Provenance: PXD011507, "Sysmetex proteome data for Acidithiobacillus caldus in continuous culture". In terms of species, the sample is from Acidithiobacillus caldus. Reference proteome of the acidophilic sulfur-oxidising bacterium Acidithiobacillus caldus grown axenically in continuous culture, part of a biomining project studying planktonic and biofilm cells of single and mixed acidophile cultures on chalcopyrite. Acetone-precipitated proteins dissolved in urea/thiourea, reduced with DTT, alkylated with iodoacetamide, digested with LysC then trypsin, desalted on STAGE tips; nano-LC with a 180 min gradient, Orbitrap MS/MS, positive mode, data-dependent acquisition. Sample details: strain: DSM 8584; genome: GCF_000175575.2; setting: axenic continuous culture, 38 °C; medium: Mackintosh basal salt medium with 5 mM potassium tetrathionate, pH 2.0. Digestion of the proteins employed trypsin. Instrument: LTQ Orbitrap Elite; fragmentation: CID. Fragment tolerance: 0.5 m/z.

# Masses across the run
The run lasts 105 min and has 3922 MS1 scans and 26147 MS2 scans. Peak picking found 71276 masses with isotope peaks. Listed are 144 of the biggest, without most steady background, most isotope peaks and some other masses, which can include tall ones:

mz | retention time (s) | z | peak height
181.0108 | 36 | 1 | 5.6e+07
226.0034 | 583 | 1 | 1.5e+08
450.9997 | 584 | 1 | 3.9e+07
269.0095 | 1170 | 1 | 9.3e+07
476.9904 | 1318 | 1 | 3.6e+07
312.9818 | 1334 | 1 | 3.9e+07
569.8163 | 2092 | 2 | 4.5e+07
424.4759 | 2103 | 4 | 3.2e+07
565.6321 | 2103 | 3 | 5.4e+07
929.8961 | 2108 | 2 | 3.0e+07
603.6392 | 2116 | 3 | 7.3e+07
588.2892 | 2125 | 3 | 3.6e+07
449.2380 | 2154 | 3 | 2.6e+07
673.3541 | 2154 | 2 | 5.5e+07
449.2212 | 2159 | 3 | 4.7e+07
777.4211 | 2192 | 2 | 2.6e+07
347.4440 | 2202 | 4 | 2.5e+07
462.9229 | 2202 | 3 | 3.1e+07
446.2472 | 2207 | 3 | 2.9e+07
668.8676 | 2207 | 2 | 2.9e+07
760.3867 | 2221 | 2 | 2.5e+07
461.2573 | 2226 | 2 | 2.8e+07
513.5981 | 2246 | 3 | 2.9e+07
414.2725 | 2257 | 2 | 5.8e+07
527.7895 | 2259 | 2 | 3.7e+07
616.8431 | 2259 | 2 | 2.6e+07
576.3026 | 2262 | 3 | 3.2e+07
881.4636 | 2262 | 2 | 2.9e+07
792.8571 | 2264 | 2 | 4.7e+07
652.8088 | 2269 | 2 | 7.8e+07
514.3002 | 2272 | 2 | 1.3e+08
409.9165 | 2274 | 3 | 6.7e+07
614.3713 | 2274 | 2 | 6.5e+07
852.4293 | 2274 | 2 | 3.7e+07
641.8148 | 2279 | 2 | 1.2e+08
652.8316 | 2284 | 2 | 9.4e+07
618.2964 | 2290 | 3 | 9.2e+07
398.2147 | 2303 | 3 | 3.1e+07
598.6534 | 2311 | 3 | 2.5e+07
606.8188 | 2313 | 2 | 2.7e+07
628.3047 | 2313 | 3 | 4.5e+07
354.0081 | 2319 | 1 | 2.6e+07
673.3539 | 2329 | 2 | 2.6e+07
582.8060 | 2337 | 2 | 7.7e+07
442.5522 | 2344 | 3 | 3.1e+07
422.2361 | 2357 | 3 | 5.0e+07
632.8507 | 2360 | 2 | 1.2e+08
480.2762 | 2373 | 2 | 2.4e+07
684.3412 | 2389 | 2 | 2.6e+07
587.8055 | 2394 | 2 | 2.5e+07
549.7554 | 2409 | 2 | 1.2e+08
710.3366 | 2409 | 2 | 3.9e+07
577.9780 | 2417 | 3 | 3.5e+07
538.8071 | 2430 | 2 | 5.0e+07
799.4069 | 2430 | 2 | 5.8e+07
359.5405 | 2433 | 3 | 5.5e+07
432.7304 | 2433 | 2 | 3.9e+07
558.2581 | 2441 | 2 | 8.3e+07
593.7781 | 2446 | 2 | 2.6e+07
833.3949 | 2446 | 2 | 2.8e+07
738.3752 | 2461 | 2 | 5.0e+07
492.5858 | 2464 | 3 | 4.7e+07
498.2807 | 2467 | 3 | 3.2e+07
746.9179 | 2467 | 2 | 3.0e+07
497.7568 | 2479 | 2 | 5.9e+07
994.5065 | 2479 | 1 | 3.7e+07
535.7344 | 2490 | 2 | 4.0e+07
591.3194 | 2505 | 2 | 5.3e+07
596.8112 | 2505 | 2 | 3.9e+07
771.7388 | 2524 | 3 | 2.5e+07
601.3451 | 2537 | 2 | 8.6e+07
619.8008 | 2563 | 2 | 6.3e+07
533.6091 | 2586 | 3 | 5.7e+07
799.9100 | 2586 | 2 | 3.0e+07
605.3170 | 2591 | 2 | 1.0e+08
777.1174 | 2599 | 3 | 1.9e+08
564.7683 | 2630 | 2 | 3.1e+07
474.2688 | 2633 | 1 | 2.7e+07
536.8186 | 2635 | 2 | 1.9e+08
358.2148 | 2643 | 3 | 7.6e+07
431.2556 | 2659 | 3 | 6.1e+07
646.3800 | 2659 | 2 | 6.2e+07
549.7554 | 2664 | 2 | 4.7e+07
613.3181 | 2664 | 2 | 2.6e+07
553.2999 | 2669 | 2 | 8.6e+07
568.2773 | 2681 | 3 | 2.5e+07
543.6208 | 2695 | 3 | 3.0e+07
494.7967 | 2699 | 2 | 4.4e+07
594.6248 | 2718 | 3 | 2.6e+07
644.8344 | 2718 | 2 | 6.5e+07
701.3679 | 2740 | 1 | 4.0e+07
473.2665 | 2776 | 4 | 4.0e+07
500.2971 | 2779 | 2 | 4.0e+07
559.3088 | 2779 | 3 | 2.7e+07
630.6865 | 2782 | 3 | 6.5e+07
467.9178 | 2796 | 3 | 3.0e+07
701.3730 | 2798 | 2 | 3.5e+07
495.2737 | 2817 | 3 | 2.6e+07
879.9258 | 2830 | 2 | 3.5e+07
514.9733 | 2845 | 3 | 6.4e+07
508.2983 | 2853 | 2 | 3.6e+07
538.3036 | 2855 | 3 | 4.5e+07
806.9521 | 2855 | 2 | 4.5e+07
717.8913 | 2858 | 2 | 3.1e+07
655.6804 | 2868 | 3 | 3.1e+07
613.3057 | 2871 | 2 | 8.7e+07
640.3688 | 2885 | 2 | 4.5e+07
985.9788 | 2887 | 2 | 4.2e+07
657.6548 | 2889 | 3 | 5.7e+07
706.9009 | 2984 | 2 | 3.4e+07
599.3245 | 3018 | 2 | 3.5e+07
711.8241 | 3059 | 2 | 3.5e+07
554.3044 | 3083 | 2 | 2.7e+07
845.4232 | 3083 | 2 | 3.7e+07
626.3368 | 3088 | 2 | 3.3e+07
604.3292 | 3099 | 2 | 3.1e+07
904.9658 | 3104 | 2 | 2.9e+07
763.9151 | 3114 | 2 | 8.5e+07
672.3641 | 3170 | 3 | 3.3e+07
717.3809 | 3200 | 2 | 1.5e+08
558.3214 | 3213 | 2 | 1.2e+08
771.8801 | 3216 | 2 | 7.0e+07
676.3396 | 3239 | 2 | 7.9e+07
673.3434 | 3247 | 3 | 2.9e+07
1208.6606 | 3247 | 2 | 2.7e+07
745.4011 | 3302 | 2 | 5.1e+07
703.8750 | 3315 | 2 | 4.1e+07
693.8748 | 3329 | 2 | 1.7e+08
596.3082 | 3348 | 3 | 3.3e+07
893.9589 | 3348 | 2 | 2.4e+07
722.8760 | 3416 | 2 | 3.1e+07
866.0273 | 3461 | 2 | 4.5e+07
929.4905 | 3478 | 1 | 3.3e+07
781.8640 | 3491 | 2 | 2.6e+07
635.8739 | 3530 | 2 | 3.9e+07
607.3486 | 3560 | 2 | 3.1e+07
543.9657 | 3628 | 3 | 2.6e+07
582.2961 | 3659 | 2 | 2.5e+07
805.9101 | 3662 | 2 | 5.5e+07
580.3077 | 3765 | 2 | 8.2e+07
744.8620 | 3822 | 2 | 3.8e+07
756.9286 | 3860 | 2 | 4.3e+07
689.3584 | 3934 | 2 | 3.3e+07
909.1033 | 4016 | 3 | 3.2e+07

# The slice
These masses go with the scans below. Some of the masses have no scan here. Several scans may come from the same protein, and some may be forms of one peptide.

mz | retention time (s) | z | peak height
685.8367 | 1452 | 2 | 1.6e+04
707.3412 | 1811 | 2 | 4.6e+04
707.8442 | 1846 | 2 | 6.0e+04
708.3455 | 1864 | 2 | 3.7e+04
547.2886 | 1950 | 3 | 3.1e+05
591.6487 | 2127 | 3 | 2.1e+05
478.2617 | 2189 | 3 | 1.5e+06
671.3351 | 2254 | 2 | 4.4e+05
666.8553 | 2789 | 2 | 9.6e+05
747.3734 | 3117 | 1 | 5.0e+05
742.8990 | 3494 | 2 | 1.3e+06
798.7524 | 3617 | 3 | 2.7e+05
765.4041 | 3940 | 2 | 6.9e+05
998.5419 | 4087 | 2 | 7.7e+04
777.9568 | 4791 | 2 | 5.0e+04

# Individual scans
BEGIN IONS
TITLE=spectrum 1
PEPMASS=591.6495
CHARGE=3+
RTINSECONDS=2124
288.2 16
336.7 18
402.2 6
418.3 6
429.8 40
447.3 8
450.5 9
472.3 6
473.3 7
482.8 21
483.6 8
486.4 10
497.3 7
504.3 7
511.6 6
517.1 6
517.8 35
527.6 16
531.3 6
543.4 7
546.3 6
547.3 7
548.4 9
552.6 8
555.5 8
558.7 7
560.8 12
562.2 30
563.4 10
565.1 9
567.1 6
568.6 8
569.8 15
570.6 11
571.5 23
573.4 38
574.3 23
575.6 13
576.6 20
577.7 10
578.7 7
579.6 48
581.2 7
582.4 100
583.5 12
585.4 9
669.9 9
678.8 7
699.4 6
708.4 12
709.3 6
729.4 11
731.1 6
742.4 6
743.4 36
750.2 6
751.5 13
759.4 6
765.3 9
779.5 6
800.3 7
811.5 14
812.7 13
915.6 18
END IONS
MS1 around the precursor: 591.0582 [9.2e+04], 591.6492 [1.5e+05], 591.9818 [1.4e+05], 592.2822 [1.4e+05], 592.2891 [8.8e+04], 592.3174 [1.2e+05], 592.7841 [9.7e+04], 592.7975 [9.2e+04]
Proposed peptide: ISRDQVTDGEVRELR
P(correct): 0.90
Annotation:
  582.4 b5-H2O
  429.8 y7^2
  573.4 y4
  743.4 b13^2
  915.6 b8
  336.7 y5^2
  288.2 y2
  583.5 b5-H2O isotope
  669.9 b12-H2O^2
  699.4 b6
  472.3 b4

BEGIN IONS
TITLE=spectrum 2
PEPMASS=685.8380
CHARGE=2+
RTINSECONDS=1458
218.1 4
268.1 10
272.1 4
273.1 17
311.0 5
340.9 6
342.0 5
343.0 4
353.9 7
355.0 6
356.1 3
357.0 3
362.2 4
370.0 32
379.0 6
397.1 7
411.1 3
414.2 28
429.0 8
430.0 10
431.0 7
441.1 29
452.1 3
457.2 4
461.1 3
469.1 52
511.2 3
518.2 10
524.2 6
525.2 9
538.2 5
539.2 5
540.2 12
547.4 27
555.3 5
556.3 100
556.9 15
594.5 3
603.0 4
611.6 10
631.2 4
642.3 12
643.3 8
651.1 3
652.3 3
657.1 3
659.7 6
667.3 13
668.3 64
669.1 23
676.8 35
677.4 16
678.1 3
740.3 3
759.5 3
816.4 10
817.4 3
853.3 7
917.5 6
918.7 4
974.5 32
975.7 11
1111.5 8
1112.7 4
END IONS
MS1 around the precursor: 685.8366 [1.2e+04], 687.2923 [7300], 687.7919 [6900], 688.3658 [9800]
Proposed peptide: MQHGTGQLGNTAR
P(correct): 0.99
Annotation:
  556.3 y11^2
  676.8 precursor-H2O^2
  974.5 y10
  547.4 y11-H2O^2
  975.7 y10 isotope
  518.2 y5
  816.4 y8
  1111.5 y11
  853.3 b8
  397.1 b3
  379.0 b3-H2O
  917.5 y9
  555.3 b5
  538.2 b5-NH3
  1112.7 y11 isotope
  631.2 y6
  918.7 y9 isotope
  817.4 y8 isotope
  740.3 b7
  461.1 y4
  759.5 y7

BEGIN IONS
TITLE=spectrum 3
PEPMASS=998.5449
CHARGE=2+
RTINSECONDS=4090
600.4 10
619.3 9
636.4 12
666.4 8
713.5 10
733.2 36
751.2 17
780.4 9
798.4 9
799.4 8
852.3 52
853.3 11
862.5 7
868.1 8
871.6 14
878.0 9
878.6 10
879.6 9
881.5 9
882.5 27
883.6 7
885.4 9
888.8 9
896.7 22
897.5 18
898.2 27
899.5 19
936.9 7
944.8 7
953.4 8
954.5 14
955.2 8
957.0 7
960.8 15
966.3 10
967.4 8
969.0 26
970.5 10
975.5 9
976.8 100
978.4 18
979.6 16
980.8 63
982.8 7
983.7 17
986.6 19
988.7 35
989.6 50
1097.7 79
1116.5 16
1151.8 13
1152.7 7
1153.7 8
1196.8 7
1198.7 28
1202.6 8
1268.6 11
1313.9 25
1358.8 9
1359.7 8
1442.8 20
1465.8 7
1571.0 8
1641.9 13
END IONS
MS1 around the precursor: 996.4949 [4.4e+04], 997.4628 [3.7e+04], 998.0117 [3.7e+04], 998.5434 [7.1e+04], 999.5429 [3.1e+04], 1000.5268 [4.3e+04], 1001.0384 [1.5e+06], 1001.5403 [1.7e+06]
Proposed peptide: QLLAQEDTPEGTIAQILR
P(correct): 0.99
Annotation:
  1097.7 y10
  989.6 precursor-H2O^2
  1198.7 y11
  882.5 b8-NH3
  1442.8 y13
  899.5 b8
  978.4 b9-H2O
  871.6 y8
  1641.9 y15
  600.4 y5
  713.5 y6
  878.0 y16^2
  798.4 b7
  780.4 b7-H2O
  881.5 b8-H2O
  666.4 b6-NH3
  1571.0 y14
  883.6 b8-NH3 isotope

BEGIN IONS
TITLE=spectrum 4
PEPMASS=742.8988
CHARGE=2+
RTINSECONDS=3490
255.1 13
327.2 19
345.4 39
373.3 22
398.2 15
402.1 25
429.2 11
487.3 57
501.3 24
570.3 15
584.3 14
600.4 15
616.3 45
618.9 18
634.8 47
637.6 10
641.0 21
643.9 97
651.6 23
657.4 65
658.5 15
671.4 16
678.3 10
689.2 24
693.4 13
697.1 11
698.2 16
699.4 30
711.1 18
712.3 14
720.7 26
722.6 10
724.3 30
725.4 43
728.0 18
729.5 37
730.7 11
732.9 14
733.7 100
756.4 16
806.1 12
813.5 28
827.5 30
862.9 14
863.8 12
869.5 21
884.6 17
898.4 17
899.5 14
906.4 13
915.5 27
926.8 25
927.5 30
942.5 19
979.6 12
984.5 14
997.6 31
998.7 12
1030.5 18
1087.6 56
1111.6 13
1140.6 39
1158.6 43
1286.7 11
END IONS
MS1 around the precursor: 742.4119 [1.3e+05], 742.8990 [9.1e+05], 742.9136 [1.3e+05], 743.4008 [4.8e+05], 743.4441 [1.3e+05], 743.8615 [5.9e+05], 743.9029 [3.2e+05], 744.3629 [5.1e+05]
Proposed peptide: VVQAGDWIDGVGLR
P(correct): 0.99
Annotation:
  733.7 precursor-H2O^2
  643.9 y12^2
  1087.6 y10
  616.3 y6
  1158.6 y11
  345.4 y3
  1140.6 b11
  729.5 y7
  915.5 y8
  501.3 y5
  869.5 b8
  327.2 b3
  1030.5 y9
  898.4 y8-NH3
  756.4 b7
  570.3 b6
  398.2 b4
  984.5 b9
  693.4 y13^2
  1286.7 y12
  730.7 y7 isotope

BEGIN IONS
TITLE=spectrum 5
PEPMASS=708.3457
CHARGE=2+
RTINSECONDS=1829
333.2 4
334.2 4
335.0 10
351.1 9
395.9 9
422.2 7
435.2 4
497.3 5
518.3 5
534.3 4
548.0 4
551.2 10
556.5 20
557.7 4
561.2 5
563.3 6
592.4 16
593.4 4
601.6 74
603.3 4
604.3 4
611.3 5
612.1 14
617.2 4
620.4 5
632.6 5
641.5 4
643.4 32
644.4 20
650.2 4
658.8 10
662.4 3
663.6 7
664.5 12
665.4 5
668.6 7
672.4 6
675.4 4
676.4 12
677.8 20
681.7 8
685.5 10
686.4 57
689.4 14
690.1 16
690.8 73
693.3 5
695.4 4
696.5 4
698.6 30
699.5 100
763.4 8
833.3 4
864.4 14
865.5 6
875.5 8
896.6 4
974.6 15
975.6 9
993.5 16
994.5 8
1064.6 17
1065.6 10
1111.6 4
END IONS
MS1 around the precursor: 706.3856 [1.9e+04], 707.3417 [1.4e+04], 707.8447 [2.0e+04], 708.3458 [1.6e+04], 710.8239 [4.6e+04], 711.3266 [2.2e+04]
Proposed peptide: VNHAETSLQMER via the M+1 peak
P(correct): 0.99
Annotation:
  601.6 y10^2
  556.5 b10^2
  1064.6 y9
  993.5 y8
  592.4 y10-H2O^2
  864.4 y7
  676.4 y5
  551.2 b5
  1065.6 y9 isotope
  351.1 b3
  994.5 y8 isotope
  763.4 y6
  422.2 b4
  563.3 y4
  865.5 y7 isotope
  497.3 y8^2
  333.2 b3-H2O
  1111.6 b10
  534.3 b5-NH3
  435.2 y3

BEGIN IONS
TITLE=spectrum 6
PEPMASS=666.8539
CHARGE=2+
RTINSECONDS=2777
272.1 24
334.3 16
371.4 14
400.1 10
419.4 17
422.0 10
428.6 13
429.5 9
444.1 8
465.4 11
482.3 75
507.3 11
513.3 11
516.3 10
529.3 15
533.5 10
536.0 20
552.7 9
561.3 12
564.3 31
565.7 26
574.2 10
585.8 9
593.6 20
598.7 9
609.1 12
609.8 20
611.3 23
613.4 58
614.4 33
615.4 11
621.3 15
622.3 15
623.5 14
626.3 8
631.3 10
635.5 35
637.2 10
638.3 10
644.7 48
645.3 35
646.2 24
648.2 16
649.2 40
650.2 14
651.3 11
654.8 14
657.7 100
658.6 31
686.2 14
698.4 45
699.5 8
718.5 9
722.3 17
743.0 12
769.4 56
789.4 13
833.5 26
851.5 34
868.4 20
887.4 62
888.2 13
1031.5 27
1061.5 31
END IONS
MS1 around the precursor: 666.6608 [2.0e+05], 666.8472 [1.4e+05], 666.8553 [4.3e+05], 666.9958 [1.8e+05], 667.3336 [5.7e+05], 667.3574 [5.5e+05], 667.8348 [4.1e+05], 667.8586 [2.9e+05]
Proposed peptide: AMVYVASEPIPR
P(correct): 0.99
Annotation:
  657.7 precursor-H2O^2
  482.3 y4
  769.4 y7
  698.4 y6
  851.5 b8 or y8-NH3
  564.3 b5
  1061.5 b10
  1031.5 y9
  272.1 y2
  611.3 y5
  868.4 y8
  722.3 b7
  516.3 y9^2
  631.3 y11^2
  699.5 y6 isotope

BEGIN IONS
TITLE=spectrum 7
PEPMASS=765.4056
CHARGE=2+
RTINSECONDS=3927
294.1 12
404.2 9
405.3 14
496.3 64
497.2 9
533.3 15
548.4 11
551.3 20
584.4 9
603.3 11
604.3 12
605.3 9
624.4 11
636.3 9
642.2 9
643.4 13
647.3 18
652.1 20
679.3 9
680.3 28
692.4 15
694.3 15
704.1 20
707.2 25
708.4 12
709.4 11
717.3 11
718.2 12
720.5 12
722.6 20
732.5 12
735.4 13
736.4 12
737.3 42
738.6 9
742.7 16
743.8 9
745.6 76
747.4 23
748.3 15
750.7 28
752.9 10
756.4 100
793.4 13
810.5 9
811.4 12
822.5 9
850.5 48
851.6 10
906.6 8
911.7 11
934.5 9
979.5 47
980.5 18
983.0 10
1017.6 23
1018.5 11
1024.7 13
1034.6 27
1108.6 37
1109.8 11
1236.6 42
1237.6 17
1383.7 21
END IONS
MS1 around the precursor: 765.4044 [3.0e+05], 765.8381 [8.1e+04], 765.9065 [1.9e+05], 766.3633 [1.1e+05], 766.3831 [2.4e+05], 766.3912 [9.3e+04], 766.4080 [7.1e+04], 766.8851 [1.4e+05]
Proposed peptide: [Gln->pyro-Glu]-QRLDQLLEEQFK
P(correct): 0.99
Annotation:
  756.4 precursor-H2O^2
  496.3 b4
  850.5 b7
  979.5 b8
  1236.6 b10
  737.3 b6
  1108.6 b9
  680.3 y5
  1034.6 y8
  1017.6 y8-NH3
  1383.7 b11
  551.3 y4
  980.5 b8 isotope
  1237.6 b10 isotope
  533.3 y4-H2O
  793.4 y6
  294.1 y2
  1018.5 y8-NH3 isotope
  624.4 b5
  851.6 b7 isotope
  497.2 b4 isotope
  404.2 y3-H2O
  906.6 y7

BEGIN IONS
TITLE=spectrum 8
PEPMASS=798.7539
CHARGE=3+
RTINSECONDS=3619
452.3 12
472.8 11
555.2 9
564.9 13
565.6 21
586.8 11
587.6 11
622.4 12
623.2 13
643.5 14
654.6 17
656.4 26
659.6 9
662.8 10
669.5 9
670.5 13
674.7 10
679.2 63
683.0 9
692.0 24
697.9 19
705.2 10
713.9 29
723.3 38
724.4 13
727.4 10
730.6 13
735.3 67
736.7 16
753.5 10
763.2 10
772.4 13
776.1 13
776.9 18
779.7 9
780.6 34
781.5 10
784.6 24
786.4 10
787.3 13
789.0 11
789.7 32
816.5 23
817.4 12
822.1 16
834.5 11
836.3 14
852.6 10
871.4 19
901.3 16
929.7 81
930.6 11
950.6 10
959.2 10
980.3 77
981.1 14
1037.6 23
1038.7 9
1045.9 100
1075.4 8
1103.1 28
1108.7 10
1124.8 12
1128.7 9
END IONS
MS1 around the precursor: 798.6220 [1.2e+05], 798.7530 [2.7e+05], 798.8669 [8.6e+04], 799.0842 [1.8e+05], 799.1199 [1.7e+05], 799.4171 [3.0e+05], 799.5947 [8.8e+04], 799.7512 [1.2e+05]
Proposed peptide: FGVMTGNQSDLRTGLPIQTVMK via the M+1 peak
P(correct): 0.55
Alternative assignments: FGVMTGN[Deamidated]QSDLRTGLPIQTVMK (confidence 0.15); FGVMTGNQSDLRTGLPIQ[Deamidated]TVMK (confidence 0.10); FGVMTGNQ[Deamidated]SDLRTGLPIQTVMK (confidence 0.05); something unlisted (confidence 0.15)
Annotation under the best match:
  1045.9 y19^2
  929.7 y8 or y17^2
  980.3 y18^2
  679.2 y12^2
  789.7 b15^2
  816.5 y7
  1037.6 b10
  736.7 y13^2
  901.3 y16^2
  622.4 y11^2
  1038.7 b10 isotope

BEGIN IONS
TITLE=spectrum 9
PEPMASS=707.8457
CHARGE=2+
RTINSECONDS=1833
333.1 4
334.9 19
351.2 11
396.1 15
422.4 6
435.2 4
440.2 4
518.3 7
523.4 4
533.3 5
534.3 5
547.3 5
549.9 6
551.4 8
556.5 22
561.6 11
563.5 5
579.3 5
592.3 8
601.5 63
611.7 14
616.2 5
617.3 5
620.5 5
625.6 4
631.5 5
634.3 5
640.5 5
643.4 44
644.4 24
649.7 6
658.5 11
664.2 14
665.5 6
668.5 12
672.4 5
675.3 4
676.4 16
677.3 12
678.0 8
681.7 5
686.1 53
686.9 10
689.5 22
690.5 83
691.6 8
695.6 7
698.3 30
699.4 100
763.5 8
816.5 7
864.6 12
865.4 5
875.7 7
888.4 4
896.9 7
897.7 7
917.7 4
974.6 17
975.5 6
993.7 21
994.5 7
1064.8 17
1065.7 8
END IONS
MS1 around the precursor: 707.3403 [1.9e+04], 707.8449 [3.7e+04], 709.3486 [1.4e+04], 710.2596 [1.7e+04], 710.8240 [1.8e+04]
Proposed peptide: VNHAETSLQMER
P(correct): 0.99
Annotation:
  601.5 y10^2
  556.5 b10^2
  993.7 y8
  1064.8 y9
  676.4 y5
  864.6 y7
  658.5 y11^2 or y5-H2O
  351.2 b3
  551.4 b5
  763.5 y6
  1065.7 y9 isotope
  994.5 y8 isotope
  422.4 b4
  534.3 b5-NH3
  865.4 y7 isotope
  634.3 b6-H2O
  533.3 b5-H2O
  563.5 y4
  435.2 y3
  333.1 b3-H2O
  523.4 a5

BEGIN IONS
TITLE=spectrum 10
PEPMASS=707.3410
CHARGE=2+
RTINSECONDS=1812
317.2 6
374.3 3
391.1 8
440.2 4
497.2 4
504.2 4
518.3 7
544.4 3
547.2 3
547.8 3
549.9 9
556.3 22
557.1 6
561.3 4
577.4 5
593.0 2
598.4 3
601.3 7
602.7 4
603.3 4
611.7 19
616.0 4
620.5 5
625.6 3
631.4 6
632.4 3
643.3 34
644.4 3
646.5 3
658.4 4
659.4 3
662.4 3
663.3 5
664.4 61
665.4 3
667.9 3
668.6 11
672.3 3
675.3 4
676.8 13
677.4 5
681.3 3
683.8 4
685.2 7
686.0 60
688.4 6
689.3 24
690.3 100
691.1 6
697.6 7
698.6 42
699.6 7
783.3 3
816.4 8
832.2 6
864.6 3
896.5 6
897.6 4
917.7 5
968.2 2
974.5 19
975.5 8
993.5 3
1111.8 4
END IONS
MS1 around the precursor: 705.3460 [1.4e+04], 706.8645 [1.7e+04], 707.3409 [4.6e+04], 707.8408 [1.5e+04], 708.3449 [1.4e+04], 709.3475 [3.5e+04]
Against scan 2, this peptide measures about 43.01 Da heavier. Shared peaks include scan 2's y5, y6, y8, y10 and y11^2. Shifted by that mass: scan 2's b3 to 440.2, b5 to 598.4, b7 to 783.3, b8 to 896.5.
Proposed peptide: [Carbamyl]-MQHGTGQLGNTAR
P(correct): 0.75
Alternative assignments: something unlisted (confidence 0.25)
Annotation:
  698.6 precursor-H2O^2
  556.3 y11^2
  974.5 y10
  975.5 y10 isotope
  816.4 y8
  518.3 y5
  896.5 b8
  631.4 y6
  897.6 b8 isotope
  440.2 b3
  497.2 b4
  783.3 b7
  632.4 y6 isotope
  598.4 b5

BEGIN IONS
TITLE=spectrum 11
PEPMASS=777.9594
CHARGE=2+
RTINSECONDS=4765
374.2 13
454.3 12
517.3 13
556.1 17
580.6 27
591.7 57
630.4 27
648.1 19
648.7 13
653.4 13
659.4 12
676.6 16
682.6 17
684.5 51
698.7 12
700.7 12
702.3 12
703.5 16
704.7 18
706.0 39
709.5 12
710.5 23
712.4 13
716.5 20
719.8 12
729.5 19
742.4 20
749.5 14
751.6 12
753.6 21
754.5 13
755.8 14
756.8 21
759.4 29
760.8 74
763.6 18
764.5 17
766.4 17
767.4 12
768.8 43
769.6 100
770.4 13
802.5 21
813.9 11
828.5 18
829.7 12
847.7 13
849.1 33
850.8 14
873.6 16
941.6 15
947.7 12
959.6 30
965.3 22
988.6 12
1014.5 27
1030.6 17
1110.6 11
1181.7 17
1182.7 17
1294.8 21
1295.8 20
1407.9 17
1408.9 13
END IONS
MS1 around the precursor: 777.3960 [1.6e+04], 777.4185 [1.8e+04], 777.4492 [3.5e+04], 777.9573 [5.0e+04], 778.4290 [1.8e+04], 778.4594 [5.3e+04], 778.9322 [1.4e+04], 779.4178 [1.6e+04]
Proposed peptide: none found

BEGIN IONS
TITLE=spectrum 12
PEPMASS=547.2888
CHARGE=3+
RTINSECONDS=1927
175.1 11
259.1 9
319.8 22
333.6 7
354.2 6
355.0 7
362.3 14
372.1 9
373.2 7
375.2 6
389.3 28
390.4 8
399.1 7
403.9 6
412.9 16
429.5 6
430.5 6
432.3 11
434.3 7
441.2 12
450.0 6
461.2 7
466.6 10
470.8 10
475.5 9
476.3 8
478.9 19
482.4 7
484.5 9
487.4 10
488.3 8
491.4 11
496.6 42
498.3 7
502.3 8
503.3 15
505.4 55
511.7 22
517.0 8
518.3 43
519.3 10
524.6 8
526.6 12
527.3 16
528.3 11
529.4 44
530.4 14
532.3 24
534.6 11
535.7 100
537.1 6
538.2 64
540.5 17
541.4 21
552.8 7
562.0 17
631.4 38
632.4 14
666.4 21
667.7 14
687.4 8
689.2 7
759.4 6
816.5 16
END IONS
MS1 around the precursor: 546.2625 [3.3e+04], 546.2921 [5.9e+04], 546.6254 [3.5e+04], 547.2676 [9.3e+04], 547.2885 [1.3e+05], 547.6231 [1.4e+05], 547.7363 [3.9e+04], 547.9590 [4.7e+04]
Compared with scan 2, this peptide measures about 269.18 Da heavier. Shared peaks include that scan's y4, y5, y6, y7 and y8. Moved by the same mass: that scan's b3 to 666.4 (b5 here).
Proposed peptide: LRMQHGTGQLGNTAR
P(correct): 0.99
Annotation:
  505.4 b9^2
  529.4 b4
  518.3 y5
  631.4 y6
  541.4 precursor-H2O^3
  666.4 b5
  562.0 b10^2
  816.5 y8
  412.9 b7^2
  632.4 y6 isotope
  530.4 b4 isotope
  362.3 b6^2
  441.2 b8^2
  432.3 b8-H2O^2 or b12^3
  175.1 y1
  519.3 y5 isotope
  552.8 b10-H2O^2
  461.2 y4
  759.4 y7

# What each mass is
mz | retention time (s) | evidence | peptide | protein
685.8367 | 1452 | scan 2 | MQHGTGQLGNTAR | rpmC
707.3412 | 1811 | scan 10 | [Carbamyl]-MQHGTGQLGNTAR (uncertain) | rpmC, if the peptide is right
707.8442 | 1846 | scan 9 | VNHAETSLQMER | dabA
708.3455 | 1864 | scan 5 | VNHAETSLQMER via the M+1 peak | dabA
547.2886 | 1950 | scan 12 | LRMQHGTGQLGNTAR | rpmC
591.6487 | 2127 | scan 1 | ISRDQVTDGEVRELR | dabA
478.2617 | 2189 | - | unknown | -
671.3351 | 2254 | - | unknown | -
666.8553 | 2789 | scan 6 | AMVYVASEPIPR | dabA
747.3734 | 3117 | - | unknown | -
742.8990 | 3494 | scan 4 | VVQAGDWIDGVGLR | dabA
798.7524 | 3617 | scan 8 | FGVMTGNQSDLRTGLPIQTVMK via the M+1 peak (uncertain) | dabA, if the peptide is right
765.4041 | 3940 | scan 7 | [Gln->pyro-Glu]-QRLDQLLEEQFK | rpmC
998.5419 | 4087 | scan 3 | QLLAQEDTPEGTIAQILR | dabA
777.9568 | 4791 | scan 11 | unknown | -

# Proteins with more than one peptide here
- Scans 1, 3, 4, 5, 6 and 9: 5 peptides of Probable inorganic carbon transporter subunit DabA (dabA, A0A1E7YQI7). These scans cover residues 13-24, 117-130, 232-249, 626-640 and 677-688 of its 1053 residues. Scan 8 may belong here too.
- Scans 2, 7 and 12: 3 peptides of Large ribosomal subunit protein uL29 (rpmC, A0A1E7YTS4). These scans cover residues 16-42 of its 65 residues. Scan 10 may belong here too.